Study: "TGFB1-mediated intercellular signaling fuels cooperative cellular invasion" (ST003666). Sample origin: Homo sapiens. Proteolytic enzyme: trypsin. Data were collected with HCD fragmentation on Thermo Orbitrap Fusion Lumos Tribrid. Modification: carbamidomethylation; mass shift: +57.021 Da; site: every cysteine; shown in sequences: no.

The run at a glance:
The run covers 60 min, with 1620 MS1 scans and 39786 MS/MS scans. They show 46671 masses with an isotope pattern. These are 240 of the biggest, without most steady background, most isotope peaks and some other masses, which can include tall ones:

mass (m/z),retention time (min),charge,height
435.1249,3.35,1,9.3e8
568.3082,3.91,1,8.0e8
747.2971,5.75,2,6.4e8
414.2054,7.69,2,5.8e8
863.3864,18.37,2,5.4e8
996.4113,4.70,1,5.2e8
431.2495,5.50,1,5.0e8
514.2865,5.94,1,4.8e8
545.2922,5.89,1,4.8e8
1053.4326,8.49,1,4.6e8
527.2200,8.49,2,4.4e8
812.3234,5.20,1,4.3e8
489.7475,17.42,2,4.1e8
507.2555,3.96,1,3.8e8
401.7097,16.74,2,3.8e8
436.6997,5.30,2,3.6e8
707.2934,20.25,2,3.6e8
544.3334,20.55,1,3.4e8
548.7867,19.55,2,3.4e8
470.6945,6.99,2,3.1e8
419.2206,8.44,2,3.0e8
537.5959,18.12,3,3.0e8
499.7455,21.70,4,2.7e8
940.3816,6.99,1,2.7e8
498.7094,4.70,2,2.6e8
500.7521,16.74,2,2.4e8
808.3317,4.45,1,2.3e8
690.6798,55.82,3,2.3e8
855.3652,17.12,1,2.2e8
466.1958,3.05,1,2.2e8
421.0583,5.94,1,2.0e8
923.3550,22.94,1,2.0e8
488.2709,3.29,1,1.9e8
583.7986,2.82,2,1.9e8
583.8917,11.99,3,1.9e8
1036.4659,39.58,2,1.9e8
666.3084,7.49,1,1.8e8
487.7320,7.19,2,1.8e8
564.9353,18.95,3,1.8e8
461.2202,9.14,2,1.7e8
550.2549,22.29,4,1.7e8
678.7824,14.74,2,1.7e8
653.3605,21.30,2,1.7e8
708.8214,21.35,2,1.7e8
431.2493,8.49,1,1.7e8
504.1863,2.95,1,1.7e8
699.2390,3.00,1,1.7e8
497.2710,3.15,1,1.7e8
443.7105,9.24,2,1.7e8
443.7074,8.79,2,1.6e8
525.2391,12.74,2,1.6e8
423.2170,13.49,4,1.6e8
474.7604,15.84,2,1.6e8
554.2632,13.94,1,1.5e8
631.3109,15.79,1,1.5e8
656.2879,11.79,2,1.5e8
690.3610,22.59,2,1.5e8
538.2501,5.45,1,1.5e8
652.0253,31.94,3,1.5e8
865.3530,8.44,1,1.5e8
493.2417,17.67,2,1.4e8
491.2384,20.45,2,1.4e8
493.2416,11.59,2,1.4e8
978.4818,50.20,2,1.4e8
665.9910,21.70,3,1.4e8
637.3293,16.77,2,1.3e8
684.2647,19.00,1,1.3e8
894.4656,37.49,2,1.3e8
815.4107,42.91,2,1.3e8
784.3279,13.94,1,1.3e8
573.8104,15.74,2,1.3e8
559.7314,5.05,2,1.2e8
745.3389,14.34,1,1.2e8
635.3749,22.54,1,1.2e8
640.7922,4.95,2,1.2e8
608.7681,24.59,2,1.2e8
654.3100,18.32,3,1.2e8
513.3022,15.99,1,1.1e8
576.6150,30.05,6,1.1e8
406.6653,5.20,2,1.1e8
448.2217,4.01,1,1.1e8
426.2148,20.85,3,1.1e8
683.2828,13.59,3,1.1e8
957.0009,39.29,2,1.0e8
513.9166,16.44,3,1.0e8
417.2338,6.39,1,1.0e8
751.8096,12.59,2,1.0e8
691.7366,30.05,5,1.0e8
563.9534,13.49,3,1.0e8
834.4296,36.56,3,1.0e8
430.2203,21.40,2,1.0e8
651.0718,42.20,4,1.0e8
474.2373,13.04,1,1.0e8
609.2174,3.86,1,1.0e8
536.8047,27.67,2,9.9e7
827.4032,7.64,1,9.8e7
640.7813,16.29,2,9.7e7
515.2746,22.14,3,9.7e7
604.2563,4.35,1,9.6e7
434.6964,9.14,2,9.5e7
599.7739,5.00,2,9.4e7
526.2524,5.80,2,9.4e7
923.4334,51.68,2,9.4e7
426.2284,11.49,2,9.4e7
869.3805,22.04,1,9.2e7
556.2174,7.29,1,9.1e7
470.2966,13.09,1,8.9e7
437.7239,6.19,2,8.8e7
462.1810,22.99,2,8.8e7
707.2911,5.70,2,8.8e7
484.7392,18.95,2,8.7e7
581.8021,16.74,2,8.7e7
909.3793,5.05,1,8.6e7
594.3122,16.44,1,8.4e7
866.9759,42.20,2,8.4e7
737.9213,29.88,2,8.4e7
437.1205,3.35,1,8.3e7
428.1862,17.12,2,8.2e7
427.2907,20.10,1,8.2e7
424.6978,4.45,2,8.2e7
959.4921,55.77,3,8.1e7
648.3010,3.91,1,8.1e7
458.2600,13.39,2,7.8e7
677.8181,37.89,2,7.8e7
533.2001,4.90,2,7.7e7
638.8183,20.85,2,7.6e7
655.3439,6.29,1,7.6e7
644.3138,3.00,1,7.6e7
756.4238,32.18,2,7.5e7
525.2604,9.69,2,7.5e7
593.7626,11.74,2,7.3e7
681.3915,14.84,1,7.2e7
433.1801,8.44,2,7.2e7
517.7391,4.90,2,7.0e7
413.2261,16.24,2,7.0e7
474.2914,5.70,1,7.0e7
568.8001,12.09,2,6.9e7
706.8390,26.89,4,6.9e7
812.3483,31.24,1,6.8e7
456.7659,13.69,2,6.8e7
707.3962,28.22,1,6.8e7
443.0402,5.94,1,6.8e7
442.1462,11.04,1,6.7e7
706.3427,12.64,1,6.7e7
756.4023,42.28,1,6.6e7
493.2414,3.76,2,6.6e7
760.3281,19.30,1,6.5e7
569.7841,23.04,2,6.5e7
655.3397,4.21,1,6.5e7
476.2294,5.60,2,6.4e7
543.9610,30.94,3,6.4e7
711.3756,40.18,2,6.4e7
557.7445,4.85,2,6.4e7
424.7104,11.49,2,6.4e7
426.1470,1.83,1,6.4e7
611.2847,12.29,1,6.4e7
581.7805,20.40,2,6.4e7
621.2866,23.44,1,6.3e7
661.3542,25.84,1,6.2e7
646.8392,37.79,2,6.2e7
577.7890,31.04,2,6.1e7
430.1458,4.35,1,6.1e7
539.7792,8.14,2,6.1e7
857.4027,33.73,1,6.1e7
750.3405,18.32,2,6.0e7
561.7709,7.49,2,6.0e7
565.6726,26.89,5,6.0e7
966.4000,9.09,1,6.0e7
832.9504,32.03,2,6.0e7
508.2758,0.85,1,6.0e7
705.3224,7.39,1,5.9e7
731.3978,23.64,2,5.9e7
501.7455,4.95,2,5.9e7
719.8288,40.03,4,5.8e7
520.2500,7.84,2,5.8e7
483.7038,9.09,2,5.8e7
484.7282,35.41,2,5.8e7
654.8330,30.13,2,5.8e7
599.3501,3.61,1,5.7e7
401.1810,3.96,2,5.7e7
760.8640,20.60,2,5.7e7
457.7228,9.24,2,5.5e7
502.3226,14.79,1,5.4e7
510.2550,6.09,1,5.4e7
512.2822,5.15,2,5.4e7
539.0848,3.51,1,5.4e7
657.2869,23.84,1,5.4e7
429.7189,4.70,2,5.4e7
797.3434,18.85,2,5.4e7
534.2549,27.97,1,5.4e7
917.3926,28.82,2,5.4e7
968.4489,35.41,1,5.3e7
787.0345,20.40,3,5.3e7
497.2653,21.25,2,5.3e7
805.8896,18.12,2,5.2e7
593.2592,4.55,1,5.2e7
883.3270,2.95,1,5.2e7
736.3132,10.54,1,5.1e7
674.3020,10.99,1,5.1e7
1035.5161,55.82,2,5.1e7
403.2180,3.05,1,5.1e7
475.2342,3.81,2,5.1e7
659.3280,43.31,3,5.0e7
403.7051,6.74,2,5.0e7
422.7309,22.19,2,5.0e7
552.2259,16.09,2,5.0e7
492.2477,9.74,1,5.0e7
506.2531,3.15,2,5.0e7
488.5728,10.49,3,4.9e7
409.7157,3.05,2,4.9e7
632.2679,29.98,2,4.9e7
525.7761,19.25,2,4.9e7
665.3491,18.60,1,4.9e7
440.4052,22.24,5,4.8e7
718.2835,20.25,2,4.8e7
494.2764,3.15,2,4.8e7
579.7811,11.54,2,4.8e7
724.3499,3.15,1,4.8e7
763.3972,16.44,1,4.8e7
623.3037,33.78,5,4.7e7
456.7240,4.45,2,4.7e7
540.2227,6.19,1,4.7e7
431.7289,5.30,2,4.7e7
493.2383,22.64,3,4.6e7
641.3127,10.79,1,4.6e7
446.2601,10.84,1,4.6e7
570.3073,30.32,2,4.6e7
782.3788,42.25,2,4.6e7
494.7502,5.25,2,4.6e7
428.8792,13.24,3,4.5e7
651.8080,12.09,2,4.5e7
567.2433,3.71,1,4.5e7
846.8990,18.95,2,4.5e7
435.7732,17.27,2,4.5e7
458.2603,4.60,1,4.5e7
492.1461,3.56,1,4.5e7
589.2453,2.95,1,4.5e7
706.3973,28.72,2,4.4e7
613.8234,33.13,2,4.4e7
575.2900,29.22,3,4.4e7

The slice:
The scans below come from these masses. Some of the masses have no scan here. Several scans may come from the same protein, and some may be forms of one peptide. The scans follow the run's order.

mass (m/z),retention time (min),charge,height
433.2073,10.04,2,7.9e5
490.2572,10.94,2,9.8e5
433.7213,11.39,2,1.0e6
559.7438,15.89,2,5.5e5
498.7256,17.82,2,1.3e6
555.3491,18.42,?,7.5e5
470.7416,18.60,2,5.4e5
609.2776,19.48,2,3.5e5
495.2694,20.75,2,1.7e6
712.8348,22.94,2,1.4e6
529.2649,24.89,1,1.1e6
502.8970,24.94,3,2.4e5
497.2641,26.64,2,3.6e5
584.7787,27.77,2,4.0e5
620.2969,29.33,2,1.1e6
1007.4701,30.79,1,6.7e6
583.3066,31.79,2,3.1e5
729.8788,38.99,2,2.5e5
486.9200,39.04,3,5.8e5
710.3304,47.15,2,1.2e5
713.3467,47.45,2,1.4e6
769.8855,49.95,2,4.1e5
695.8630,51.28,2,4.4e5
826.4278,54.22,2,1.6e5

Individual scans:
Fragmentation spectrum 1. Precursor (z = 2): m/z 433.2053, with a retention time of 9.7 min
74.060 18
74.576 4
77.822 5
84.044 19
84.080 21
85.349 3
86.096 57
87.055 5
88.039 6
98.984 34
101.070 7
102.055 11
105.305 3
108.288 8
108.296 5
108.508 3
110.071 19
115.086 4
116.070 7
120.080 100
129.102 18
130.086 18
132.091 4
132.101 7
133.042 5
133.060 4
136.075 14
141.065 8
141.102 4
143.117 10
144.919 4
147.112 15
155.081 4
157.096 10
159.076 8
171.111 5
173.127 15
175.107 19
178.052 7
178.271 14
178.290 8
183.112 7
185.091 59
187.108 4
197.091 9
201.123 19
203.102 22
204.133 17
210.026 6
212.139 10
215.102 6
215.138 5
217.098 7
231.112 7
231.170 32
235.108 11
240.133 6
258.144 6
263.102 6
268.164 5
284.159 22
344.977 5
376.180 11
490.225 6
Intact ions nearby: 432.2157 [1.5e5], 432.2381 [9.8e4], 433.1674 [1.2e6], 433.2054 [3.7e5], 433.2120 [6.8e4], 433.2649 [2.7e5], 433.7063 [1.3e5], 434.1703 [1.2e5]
Assignment: FDLNGDGK (60%)
From: Calretinin (CALB2, P22676), if the peptide is right
Peak labels: {"120.08": "imm. F", "86.10": "imm. L/I", "84.08": "imm. K-NH3", "129.10": "y1-H2O", "130.09": "y1-NH3", "204.13": "y2", "147.11": "y1", "235.11": "a2", "376.18": "b3", "88.04": "imm. D", "490.23": "b4", "263.10": "b2", "87.06": "imm. N", "187.11": "y2-NH3"}

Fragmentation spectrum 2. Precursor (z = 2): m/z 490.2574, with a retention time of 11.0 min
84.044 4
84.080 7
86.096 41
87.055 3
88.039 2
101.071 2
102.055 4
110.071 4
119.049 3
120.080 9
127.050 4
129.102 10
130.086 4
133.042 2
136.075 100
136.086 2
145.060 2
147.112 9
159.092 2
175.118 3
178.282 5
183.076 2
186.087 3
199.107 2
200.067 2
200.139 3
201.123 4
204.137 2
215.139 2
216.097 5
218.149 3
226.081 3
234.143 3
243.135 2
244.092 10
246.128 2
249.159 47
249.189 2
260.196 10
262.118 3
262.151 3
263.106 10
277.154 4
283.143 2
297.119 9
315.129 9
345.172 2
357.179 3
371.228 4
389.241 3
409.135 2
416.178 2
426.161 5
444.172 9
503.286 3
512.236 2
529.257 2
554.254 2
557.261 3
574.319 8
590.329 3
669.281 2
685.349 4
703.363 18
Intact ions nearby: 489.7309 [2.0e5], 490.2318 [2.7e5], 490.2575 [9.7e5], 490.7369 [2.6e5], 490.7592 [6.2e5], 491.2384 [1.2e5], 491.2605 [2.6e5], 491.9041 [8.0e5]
Assignment: YIEANELK (99%)
From: Calretinin (CALB2, P22676)
Peak labels: {"136.08": "imm. Y", "249.16": "a2", "86.10": "imm. L/I", "703.36": "y6", "244.09": "int NE", "129.10": "y1-H2O", "260.20": "y2", "147.11": "y1", "444.17": "int EANE", "315.13": "int EAN", "297.12": "int EAN-H2O", "574.32": "y5", "84.08": "imm. K-NH3", "216.10": "int NE-CO", "130.09": "y1-NH3", "102.06": "imm. E", "371.23": "y3-H2O", "685.35": "y6-H2O", "277.15": "b2", "84.04": "imm. E-H2O", "389.24": "y3", "503.29": "y4", "226.08": "int NE-H2O", "357.18": "int NEL", "186.09": "int AN", "87.06": "imm. N", "243.14": "int IE", "215.14": "int IE-CO"}

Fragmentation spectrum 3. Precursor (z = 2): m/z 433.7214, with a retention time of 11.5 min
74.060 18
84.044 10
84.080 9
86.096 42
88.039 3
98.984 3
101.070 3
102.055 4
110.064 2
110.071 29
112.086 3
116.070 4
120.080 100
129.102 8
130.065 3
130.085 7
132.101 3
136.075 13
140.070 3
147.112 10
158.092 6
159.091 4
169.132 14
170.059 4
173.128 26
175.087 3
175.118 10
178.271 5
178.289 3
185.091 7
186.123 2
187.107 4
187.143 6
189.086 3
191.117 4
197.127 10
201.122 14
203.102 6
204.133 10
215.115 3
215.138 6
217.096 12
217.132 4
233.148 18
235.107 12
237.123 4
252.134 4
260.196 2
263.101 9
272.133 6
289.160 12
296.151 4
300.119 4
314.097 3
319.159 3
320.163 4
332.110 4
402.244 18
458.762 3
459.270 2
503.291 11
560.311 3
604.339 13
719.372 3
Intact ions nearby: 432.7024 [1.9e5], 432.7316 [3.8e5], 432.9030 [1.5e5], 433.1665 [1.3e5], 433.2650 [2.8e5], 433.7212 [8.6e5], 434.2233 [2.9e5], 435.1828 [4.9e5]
Assignment: FDTTLGGR (99%)
From: Heat shock 70 kDa protein 4 (HSPA4, P34932)
Peak labels: {"120.08": "imm. F", "86.10": "imm. L/I", "402.24": "y4", "74.06": "imm. T", "604.34": "y6", "235.11": "a2", "289.16": "y3", "503.29": "y5", "175.12": "y1", "197.13": "int TL-H2O", "263.10": "b2", "185.09": "int TT-H2O", "158.09": "y1-NH3", "215.14": "int TL", "203.10": "int TT", "272.13": "y3-NH3", "187.14": "int TL-CO", "215.12": "y2-NH3", "719.37": "y7", "112.09": "imm. R-NH3", "88.04": "imm. D"}

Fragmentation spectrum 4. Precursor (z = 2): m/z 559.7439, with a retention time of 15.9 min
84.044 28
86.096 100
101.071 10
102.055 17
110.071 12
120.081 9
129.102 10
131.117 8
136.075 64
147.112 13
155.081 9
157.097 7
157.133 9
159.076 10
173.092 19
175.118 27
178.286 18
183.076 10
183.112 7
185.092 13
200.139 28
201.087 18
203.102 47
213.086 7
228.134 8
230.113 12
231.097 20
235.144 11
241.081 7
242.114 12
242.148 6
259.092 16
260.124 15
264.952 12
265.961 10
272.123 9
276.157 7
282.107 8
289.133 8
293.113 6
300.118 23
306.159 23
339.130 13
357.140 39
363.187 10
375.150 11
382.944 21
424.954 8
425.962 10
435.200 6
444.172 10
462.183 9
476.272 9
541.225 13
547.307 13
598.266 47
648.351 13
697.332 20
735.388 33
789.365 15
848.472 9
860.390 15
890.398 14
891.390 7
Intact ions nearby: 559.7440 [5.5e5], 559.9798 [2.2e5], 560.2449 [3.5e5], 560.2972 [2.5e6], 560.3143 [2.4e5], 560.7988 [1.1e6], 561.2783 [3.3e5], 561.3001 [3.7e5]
Assignment: EEYVYEMR (99%)
From: Heat shock 70 kDa protein 4 (HSPA4, P34932)
Peak labels: {"136.08": "imm. Y", "598.27": "y4", "84.04": "imm. E-H2O", "175.12": "y1", "306.16": "y2", "697.33": "y5", "231.10": "a2", "102.06": "a1", "259.09": "b2", "860.39": "y6", "289.13": "y2-NH3", "241.08": "b2-H2O", "435.20": "y3"}

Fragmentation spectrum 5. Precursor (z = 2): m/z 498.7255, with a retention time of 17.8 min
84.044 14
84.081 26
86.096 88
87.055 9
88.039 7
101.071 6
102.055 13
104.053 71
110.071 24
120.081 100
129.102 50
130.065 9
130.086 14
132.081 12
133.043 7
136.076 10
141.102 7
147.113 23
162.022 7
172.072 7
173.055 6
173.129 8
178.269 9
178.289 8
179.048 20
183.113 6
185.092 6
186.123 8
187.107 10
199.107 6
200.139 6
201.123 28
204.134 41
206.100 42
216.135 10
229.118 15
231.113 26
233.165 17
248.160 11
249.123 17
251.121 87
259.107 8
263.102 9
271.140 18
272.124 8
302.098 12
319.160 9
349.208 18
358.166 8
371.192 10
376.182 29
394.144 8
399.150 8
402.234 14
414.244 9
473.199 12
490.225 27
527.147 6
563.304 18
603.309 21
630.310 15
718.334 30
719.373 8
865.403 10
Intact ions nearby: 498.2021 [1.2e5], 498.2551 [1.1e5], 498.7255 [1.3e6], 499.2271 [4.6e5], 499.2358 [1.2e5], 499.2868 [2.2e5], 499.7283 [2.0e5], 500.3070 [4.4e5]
Assignment: MFDLNGDGK (99%)
From: Calretinin (CALB2, P22676)
Peak labels: {"120.08": "imm. F", "86.10": "imm. L/I", "251.12": "a2", "104.05": "imm. M", "129.10": "y1-H2O", "204.13": "y2", "718.33": "y7", "376.18": "y4", "201.12": "int DL-CO", "490.23": "y5", "84.08": "imm. K-NH3", "147.11": "y1", "603.31": "y6", "229.12": "int DL", "130.09": "y1-NH3", "473.20": "y5-NH3", "187.11": "y2-NH3", "865.40": "y8", "263.10": "int FD", "87.06": "imm. N", "319.16": "y3", "394.14": "b3", "186.12": "y2-H2O", "88.04": "imm. D", "172.07": "int NG", "173.06": "int GD"}

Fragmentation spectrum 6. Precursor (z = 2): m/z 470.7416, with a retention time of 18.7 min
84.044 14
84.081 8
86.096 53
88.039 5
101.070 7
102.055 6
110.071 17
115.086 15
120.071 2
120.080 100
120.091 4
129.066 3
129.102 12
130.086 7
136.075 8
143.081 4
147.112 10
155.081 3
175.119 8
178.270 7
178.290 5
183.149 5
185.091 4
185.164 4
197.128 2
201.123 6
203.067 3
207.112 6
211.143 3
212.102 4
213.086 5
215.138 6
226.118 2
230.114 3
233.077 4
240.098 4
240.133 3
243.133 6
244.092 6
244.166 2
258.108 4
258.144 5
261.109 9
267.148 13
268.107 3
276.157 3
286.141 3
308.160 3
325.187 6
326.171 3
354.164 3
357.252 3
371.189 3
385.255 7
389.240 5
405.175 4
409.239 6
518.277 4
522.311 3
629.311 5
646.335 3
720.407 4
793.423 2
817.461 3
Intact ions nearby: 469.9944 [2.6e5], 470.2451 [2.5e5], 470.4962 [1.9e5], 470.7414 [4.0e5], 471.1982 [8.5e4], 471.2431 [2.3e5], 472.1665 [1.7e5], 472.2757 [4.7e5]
Assignment: FFQELEK (90%)
From: Calretinin (CALB2, P22676)
Peak labels: {"120.08": "imm. F", "86.10": "imm. L/I", "84.04": "imm. E-H2O", "267.15": "a2", "129.10": "y1-H2O", "147.11": "y1", "84.08": "imm. K-NH3", "101.07": "imm. Q", "130.09": "y1-NH3", "215.14": "int EL-CO", "102.06": "imm. E", "243.13": "int EL", "258.14": "y2-H2O", "389.24": "y3", "629.31": "y5-NH3", "258.11": "int QE", "240.10": "int QE-H2O", "405.18": "int FQE", "518.28": "y4", "276.16": "y2", "646.34": "y5", "230.11": "int QE-CO", "371.19": "int QEL", "793.42": "y6"}

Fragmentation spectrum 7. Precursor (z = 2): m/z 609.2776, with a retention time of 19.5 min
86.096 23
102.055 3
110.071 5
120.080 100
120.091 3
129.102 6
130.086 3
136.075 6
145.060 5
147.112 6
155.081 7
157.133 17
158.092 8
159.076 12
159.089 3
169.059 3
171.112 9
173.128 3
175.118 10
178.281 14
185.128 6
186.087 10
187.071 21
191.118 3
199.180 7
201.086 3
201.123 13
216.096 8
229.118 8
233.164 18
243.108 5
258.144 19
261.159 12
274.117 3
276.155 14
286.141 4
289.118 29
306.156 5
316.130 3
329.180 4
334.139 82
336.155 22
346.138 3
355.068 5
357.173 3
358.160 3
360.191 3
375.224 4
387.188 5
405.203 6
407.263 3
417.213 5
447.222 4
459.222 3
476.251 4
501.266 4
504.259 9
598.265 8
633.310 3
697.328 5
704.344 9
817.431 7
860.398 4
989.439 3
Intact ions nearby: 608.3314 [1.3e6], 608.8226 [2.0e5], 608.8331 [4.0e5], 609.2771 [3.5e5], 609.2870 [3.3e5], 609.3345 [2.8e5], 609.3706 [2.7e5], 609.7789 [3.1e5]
Compared with scan 4, this peptide measures about 99.07 Da heavier. Recurring here: that scan's y1, y2, y4, y5 and y6. Shifted by that mass: scan 4's b2 to 358.16 (b3 here).
Assignment: VEEYVYEMR (90%)
From: Heat shock 70 kDa protein 4 (HSPA4, P34932)
Peak labels: {"201.12": "a2", "175.12": "y1", "229.12": "b2", "598.27": "y4", "158.09": "y1-NH3", "136.08": "imm. Y", "306.16": "y2", "697.33": "y5", "860.40": "y6", "989.44": "y7", "102.06": "imm. E", "358.16": "b3"}

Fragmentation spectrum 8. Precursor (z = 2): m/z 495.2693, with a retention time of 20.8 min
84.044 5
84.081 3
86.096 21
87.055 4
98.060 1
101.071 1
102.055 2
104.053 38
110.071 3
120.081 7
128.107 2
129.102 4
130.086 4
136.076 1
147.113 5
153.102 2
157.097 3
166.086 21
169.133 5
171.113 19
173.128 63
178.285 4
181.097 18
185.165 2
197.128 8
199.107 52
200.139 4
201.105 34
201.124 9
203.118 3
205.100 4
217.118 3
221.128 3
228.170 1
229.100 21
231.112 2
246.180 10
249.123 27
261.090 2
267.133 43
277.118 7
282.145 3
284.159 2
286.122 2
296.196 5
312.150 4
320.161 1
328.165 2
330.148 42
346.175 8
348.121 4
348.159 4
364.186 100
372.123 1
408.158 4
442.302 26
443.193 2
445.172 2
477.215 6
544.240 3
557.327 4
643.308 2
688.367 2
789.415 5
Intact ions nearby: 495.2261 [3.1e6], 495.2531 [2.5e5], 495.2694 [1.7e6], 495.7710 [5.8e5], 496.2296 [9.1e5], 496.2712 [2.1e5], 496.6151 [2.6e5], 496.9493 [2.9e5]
Assignment: SLTMDPVVK (90%)
From: Heat shock 70 kDa protein 4 (HSPA4, P34932)
Peak labels: {"173.13": "a2", "104.05": "imm. M", "442.30": "y4", "86.10": "imm. L/I", "246.18": "y2", "201.12": "b2", "346.18": "int LTM", "296.20": "int PVV", "147.11": "y1", "789.42": "y7", "129.10": "y1-H2O", "130.09": "y1-NH3", "348.12": "int TMD", "557.33": "y5", "84.08": "imm. K-NH3", "688.37": "y6", "445.17": "int TMDP", "284.16": "b3-H2O", "443.19": "int MDPV", "228.17": "y2-H2O"}

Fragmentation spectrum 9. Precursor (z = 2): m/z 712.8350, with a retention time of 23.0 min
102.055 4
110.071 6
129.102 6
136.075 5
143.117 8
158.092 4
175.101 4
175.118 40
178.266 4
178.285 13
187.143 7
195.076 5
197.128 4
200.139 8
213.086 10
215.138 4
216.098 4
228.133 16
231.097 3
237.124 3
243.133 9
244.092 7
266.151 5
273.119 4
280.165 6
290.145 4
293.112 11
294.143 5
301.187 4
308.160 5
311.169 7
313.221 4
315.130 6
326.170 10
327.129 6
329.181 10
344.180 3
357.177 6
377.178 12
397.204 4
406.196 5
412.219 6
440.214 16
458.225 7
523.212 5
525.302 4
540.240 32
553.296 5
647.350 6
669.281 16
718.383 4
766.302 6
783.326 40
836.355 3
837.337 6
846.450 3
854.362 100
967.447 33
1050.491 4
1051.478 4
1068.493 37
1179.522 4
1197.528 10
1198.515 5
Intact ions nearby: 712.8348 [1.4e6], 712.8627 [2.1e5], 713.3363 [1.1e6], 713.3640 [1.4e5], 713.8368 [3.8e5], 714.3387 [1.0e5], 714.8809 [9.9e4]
Assignment: GGIETIANEYSDR (99%)
From: Heat shock 70 kDa protein 4 (HSPA4, P34932) (or a close relative)
Peak labels: {"854.36": "y7", "783.33": "y6", "175.12": "y1", "1068.49": "y9", "967.45": "y8", "540.24": "y4", "228.13": "b3", "440.21": "b5-H2O", "669.28": "y5", "377.18": "y3", "293.11": "int EY", "1197.53": "y10", "326.17": "int IET-H2O", "213.09": "int ET-H2O", "329.18": "a4", "243.13": "int IE", "200.14": "a3", "244.09": "int NE", "187.14": "int TI-CO", "458.23": "b5", "766.30": "y6-NH3", "357.18": "b4", "837.34": "y7-NH3", "315.13": "int ANE", "553.30": "b6-H2O", "136.08": "imm. Y", "523.21": "y4-NH3", "273.12": "y2-NH3", "215.14": "int TI", "216.10": "int NE-CO", "290.15": "y2", "158.09": "y1-NH3", "1050.49": "y9-H2O", "197.13": "int TI-H2O", "1179.52": "y10-H2O", "1051.48": "y9-NH3", "102.06": "imm. E", "344.18": "int IET", "231.10": "int ET", "836.36": "y7-H2O"}

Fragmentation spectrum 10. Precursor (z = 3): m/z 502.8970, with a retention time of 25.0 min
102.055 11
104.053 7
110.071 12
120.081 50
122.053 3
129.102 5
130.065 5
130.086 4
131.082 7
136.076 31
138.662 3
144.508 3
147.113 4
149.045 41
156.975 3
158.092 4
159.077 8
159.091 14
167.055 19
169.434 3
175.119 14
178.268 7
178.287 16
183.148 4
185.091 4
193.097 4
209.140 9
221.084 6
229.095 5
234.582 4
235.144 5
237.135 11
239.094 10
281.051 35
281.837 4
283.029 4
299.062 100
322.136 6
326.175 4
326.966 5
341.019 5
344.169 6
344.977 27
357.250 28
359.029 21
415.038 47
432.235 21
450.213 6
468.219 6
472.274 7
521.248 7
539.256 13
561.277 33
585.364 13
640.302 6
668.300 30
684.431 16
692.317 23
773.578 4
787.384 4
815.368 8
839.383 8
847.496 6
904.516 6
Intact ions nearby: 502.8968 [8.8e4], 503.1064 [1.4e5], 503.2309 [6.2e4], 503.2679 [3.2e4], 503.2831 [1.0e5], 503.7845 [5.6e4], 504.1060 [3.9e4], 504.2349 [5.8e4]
Assignment: HVGSSAEFMEAWR (99%)
From: Calretinin (CALB2, P22676)
Peak labels: {"120.08": "imm. F", "561.28": "y4", "668.30": "b7", "692.32": "y5", "432.24": "y3", "175.12": "y1", "159.09": "imm. W", "539.26": "b6", "110.07": "imm. H", "102.06": "imm. E", "237.14": "b2", "209.14": "a2", "815.37": "b8", "839.38": "y6", "521.25": "b6-H2O", "104.05": "imm. M", "344.17": "y2-NH3", "640.30": "a7", "450.21": "b5-H2O", "468.22": "b5", "158.09": "y1-NH3"}

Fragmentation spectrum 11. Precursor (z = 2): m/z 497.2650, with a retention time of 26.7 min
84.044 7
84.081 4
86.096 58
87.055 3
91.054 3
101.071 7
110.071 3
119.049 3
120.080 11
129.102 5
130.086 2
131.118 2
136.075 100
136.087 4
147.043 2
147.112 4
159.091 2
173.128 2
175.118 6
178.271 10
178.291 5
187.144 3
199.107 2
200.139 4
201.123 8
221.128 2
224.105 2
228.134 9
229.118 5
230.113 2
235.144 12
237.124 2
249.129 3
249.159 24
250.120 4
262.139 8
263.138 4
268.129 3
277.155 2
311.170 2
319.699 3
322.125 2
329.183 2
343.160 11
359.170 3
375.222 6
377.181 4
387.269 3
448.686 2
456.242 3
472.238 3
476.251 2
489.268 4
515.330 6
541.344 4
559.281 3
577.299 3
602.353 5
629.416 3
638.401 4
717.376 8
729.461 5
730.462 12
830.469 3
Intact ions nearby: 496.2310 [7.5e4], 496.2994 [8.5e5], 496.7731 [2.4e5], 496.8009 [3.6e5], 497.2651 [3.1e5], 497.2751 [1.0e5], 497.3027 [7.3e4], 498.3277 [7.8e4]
Assignment: YLDLNLDK (98%)
From: Integral membrane protein 2B (ITM2B, Q9Y287)
Peak labels: {"136.08": "imm. Y", "86.10": "imm. L/I", "249.16": "a2", "343.16": "int DLN", "228.13": "int LN", "717.38": "y6", "201.12": "int LD-CO", "262.14": "y2", "375.22": "y3", "229.12": "int LD", "129.10": "y1-H2O", "602.35": "y5", "200.14": "int LN-CO", "84.08": "imm. K-NH3", "147.11": "y1", "489.27": "y4", "456.24": "int LDLN", "87.06": "imm. N", "472.24": "y4-NH3", "830.47": "y7", "130.09": "y1-NH3", "277.16": "b2"}

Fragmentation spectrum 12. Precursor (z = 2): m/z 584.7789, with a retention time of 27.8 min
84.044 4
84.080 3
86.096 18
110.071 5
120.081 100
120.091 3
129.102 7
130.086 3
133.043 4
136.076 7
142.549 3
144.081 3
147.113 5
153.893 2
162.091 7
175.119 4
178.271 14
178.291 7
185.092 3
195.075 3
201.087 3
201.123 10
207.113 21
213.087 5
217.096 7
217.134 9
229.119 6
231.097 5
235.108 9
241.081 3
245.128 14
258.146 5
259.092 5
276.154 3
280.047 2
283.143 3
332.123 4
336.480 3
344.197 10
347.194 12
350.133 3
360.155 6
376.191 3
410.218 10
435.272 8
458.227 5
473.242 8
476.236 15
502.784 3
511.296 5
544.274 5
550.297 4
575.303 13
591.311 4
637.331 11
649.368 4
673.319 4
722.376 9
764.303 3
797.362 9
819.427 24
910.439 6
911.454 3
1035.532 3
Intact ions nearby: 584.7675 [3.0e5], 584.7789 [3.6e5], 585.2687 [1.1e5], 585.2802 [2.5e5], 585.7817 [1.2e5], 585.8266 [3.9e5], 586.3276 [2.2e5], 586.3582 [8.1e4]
Assignment: FSDPFVEAEK (99%)
From: Heat shock 70 kDa protein 4 (HSPA4, P34932)
Peak labels: {"120.08": "imm. F", "819.43": "y7", "207.11": "a2", "476.24": "y4", "245.13": "int PF", "575.30": "y5", "347.19": "y3", "410.22": "y7 2+", "201.12": "int VE-CO", "344.20": "int PFV", "217.13": "int PF-CO", "235.11": "b2", "722.38": "y6", "473.24": "int PFVE", "217.10": "b2-H2O", "129.10": "y1-H2O", "229.12": "int VE", "360.16": "int DPF", "544.27": "int PFVEA", "458.23": "y4-H2O", "147.11": "y1", "213.09": "int DP", "258.15": "y2-H2O", "332.12": "b3-H2O", "84.04": "imm. E-H2O", "673.32": "int PFVEAE", "201.09": "int EA", "276.15": "y2", "350.13": "b3", "130.09": "y1-NH3", "185.09": "int DP-CO", "84.08": "imm. K-NH3"}

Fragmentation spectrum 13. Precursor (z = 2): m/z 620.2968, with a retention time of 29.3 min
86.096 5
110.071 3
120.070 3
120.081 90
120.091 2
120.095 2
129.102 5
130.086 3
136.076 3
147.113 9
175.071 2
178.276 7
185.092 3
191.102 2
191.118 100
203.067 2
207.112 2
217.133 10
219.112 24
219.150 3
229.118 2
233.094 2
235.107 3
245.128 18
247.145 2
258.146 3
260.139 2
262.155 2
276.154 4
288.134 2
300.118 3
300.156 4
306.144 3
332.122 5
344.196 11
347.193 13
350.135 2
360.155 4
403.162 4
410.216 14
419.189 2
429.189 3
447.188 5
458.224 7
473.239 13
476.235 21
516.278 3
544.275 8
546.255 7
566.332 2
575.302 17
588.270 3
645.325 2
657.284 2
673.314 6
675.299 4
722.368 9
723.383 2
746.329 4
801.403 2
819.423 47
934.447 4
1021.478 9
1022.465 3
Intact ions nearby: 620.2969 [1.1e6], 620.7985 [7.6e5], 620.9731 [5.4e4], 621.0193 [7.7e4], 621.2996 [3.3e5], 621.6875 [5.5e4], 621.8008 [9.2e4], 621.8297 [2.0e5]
Relative to scan 12, the neutral mass is about 71.04 Da heavier. The peaks in common include that scan's y1, y2, y3, y4, y5, y6, y7 and y7 2+. Shifted by that mass: scan 12's b2 to 306.14 (b3 here).
Assignment: AFSDPFVEAEK (99%)
From: Heat shock 70 kDa protein 4 (HSPA4, P34932)
Peak labels: {"191.12": "a2", "120.08": "imm. F", "819.42": "y7", "219.11": "b2", "476.24": "y4", "245.13": "int PF", "575.30": "y5", "410.22": "y7 2+", "347.19": "y3", "473.24": "int PFVE", "344.20": "int PFV", "217.13": "int PF-CO", "1021.48": "y9", "147.11": "y1", "722.37": "y6", "544.28": "int PFVEA", "458.22": "y4-H2O", "673.31": "int PFVEAE", "129.10": "y1-H2O", "447.19": "int FSDP", "332.12": "int FSD-H2O", "403.16": "b4-H2O", "934.45": "y8", "276.15": "y2", "360.16": "int DPF", "300.16": "int VEA", "306.14": "b3", "300.12": "int SDP", "258.15": "y2-H2O", "130.09": "y1-NH3", "219.15": "int FV-CO", "235.11": "int FS", "207.11": "int FS-CO", "203.07": "int SD", "288.13": "b3-H2O", "247.15": "int FV", "350.14": "int FSD", "175.07": "int SD-CO", "229.12": "int VE"}

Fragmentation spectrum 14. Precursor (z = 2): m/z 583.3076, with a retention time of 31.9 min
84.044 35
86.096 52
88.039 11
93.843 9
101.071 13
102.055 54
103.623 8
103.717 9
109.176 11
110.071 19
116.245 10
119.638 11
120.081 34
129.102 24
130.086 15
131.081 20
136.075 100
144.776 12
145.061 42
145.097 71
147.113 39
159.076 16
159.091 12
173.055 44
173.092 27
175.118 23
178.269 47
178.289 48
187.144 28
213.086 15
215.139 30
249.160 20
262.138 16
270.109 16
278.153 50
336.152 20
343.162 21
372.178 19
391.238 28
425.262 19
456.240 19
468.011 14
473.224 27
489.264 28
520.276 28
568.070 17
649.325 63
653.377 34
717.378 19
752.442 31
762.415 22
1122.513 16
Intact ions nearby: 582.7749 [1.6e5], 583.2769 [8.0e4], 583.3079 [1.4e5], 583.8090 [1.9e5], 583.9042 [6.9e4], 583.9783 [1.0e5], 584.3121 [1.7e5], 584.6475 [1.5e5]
Compared with scan 11, the neutral mass is about 172.09 Da heavier. Shared peaks include scan 11's y1, y2, y4 and y6.
Assignment: TAYLDLNLDK (85%)
From: Integral membrane protein 2B (ITM2B, Q9Y287)
Peak labels: {"136.08": "imm. Y", "145.10": "a2", "86.10": "imm. L/I", "147.11": "y1", "489.26": "y4", "173.09": "b2", "129.10": "y1-H2O", "343.16": "int DLN", "336.15": "b3", "717.38": "y6", "262.14": "y2", "130.09": "y1-NH3", "88.04": "imm. D"}

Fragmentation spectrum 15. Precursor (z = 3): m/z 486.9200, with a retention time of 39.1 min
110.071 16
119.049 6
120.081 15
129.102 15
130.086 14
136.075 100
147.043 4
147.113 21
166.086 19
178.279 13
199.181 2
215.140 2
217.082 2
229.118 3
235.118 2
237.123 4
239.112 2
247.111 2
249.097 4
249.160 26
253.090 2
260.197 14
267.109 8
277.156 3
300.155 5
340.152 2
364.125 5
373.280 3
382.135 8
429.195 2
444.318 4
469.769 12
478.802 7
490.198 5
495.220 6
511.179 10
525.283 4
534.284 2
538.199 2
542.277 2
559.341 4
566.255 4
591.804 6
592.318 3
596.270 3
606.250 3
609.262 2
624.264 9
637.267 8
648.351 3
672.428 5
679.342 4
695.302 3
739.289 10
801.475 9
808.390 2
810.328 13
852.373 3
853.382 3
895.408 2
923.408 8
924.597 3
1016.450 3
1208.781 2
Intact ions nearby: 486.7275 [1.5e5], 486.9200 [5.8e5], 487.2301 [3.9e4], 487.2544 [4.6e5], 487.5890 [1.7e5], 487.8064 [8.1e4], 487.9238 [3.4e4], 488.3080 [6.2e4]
Assignment: YIDEHELDALLK (99%)
From: Calretinin (CALB2, P22676)
Peak labels: {"136.08": "imm. Y", "249.16": "a2", "147.11": "y1", "110.07": "imm. H", "129.10": "y1-H2O", "130.09": "y1-NH3", "260.20": "y2", "469.77": "y8 2+", "511.18": "int DEHE", "801.48": "y7", "267.11": "int EH", "382.14": "int DEH", "591.80": "y10 2+", "495.22": "int IDEH", "672.43": "y6", "300.16": "int LDA", "364.13": "int DEH-H2O", "249.10": "int EH-H2O", "444.32": "y4", "559.34": "y5", "525.28": "y9-H2O 2+", "277.16": "b2", "229.12": "int ID", "648.35": "y11 2+", "373.28": "y3", "429.20": "int ELDA", "534.28": "y9 2+", "239.11": "int EH-CO"}

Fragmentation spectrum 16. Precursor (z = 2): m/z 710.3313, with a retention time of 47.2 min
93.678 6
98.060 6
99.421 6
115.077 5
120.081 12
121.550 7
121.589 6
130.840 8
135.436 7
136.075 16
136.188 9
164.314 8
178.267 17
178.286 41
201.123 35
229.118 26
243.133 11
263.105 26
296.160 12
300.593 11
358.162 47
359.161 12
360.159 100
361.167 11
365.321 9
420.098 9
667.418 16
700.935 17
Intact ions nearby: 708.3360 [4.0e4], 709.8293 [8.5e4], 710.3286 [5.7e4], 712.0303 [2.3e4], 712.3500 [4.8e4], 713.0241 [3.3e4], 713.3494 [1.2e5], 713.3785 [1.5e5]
Assignment: DLEIVLCSEPPM[+15.9949] as its M+1 isotope (45%)
From: Calretinin (CALB2, P22676), if the peptide is right
Peak labels: {"360.16": "y3", "358.16": "b3", "201.12": "a2", "229.12": "b2", "263.11": "y2", "296.16": "y3-CH4SO", "243.13": "int LE"}

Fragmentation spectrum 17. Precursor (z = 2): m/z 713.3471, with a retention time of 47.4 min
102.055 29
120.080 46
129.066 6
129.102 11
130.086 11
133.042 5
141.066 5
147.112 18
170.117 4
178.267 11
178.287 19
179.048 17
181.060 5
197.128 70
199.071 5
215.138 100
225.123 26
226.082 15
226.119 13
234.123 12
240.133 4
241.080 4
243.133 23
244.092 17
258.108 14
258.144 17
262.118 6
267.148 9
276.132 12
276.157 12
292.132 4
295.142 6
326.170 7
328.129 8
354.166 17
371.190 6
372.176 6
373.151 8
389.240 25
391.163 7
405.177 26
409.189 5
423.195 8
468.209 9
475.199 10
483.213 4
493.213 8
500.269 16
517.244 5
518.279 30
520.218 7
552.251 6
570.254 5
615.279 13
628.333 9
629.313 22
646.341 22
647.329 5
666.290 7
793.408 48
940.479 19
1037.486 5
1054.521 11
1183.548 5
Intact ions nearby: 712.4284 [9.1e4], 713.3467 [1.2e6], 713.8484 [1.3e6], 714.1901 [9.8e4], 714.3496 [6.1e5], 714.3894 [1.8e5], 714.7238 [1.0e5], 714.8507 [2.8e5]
Against scan 6, this peptide measures about 485.21 Da heavier. Recurring here: that scan's y1, y2, y3, y4, y5 and y6.
Assignment: ELENFFQELEK (99%)
From: Calretinin (CALB2, P22676)
Peak labels: {"215.14": "a2", "793.41": "y6", "120.08": "imm. F", "518.28": "y4", "102.06": "a1", "225.12": "b2-H2O", "405.18": "int FQE", "389.24": "y3", "243.13": "b2", "629.31": "y5-NH3", "646.34": "y5", "940.48": "y7", "147.11": "y1", "258.14": "y2-H2O", "354.17": "b3-H2O", "244.09": "int EN", "500.27": "y4-H2O", "226.08": "int EN-H2O", "258.11": "int QE", "615.28": "b5-H2O", "276.13": "int FQ", "234.12": "int NF-CO", "276.16": "y2", "129.10": "y1-H2O", "1054.52": "y8", "130.09": "y1-NH3", "468.21": "b4-H2O", "628.33": "y5-H2O", "267.15": "int FF-CO", "373.15": "int ENF-H2O", "391.16": "int ENF", "295.14": "int FF", "371.19": "int QEL", "262.12": "int NF", "372.18": "b3", "409.19": "int NFF", "1183.55": "y9", "1037.49": "y8-NH3"}

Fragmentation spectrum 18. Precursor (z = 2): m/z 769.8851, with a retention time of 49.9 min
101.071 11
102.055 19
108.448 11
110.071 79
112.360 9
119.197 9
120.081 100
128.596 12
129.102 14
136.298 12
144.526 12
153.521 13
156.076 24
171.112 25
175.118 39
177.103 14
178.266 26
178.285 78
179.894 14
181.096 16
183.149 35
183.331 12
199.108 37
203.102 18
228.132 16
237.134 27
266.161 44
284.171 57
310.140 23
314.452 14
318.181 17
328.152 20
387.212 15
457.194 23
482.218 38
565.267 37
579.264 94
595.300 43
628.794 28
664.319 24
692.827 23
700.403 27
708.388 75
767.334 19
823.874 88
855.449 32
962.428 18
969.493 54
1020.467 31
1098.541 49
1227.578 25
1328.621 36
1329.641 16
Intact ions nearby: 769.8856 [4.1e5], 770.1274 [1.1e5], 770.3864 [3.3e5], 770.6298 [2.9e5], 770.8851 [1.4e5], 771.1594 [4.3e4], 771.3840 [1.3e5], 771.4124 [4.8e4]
Assignment: LPTEENFLLCFR (99%)
From: Calretinin (CALB2, P22676)
Peak labels: {"120.08": "imm. F", "708.39": "y5", "969.49": "y7", "1098.54": "y8", "595.30": "y4", "175.12": "y1", "482.22": "y3", "1328.62": "y10", "183.15": "a2", "855.45": "y6", "1227.58": "y9", "457.19": "int PTEE", "102.06": "imm. E"}

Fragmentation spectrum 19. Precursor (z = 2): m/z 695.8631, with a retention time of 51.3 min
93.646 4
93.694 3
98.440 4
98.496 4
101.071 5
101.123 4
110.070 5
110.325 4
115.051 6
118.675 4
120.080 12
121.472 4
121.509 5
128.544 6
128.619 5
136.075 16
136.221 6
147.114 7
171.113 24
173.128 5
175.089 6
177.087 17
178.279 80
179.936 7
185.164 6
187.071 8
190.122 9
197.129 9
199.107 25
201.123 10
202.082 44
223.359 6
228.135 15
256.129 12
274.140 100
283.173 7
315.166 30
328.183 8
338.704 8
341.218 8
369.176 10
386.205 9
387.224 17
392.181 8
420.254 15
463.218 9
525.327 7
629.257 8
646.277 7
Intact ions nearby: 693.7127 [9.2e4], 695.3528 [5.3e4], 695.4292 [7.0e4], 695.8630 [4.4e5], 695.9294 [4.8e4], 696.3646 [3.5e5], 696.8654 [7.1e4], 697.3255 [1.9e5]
Assignment: SNLAYDIVQLPTG (99%)
From: Heat shock 70 kDa protein 4 (HSPA4, P34932)
Peak labels: {"274.14": "y3", "202.08": "b2", "315.17": "b3", "199.11": "int PT", "171.11": "int PT-CO", "177.09": "y2", "387.22": "y4", "136.08": "imm. Y", "228.14": "int NL", "256.13": "y3-H2O", "369.18": "b4-NH3", "386.21": "b4", "463.22": "int LAYD", "341.22": "int IVQ", "392.18": "int YDI", "646.28": "b6-H2O", "101.07": "imm. Q"}

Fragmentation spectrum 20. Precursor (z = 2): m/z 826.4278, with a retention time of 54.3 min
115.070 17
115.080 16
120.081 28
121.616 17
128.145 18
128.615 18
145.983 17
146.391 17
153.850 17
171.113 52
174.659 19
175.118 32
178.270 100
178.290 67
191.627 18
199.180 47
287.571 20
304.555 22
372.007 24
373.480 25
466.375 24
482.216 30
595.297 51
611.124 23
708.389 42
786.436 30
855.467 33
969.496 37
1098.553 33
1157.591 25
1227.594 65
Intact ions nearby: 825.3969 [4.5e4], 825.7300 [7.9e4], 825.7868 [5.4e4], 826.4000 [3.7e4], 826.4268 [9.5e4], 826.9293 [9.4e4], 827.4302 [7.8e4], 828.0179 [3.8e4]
Against scan 18, the neutral mass is about 113.09 Da heavier. Shared peaks include scan 18's y1, y3, y4, y5, y6, y7, y8 and y9.
Assignment: ILPTEENFLLCFR (99%)
From: Calretinin (CALB2, P22676)
Peak labels: {"1227.59": "y9", "595.30": "y4", "199.18": "a2", "708.39": "y5", "969.50": "y7", "1098.55": "y8", "855.47": "y6", "175.12": "y1", "482.22": "y3", "120.08": "imm. F"}

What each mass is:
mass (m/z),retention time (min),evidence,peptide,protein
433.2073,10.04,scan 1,FDLNGDGK (uncertain),"CALB2, if the peptide is right"
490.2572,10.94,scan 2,YIEANELK,CALB2
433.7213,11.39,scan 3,FDTTLGGR,HSPA4
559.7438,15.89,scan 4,EEYVYEMR,HSPA4
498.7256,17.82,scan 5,MFDLNGDGK,CALB2
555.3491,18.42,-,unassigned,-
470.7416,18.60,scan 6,FFQELEK,CALB2
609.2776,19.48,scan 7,VEEYVYEMR,HSPA4
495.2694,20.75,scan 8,SLTMDPVVK,HSPA4
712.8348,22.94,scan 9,GGIETIANEYSDR,HSPA4 (or a close relative)
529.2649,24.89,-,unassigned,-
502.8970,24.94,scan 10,HVGSSAEFMEAWR,CALB2
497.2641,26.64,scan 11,YLDLNLDK,ITM2B
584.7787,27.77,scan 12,FSDPFVEAEK,HSPA4
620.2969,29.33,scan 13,AFSDPFVEAEK,HSPA4
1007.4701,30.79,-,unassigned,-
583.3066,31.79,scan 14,TAYLDLNLDK,ITM2B
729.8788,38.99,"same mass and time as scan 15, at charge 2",YIDEHELDALLK,CALB2
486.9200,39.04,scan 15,YIDEHELDALLK,CALB2
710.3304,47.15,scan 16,DLEIVLCSEPPM[+15.9949] as its M+1 isotope (only a guess),"CALB2, if the peptide is right"
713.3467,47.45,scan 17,ELENFFQELEK,CALB2
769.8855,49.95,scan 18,LPTEENFLLCFR,CALB2
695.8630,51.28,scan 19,SNLAYDIVQLPTG,HSPA4
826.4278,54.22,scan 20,ILPTEENFLLCFR,CALB2

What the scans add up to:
- Scans 2, 5, 6, 10, 15, 17, 18 and 20: 8 peptides of Calretinin (CALB2, P22676). These scans cover residues 40-50, 91-103, 105-117, 126-133, 162-170 and 214-225 of its 271 residues. Scans 1 and 16 may belong here too.
- Scans 3, 4, 7, 8, 9, 12, 13 and 19: 8 peptides of Heat shock 70 kDa protein 4 (HSPA4, P34932). These scans cover residues 21-33, 74-97, 227-234, 621-629 and 756-764 of its 840 residues. 1 of the peptides could also come from a close relative.
- Scans 11 and 14: 2 peptides of Integral membrane protein 2B (ITM2B, Q9Y287). These scans cover residues 154-163 of its 266 residues.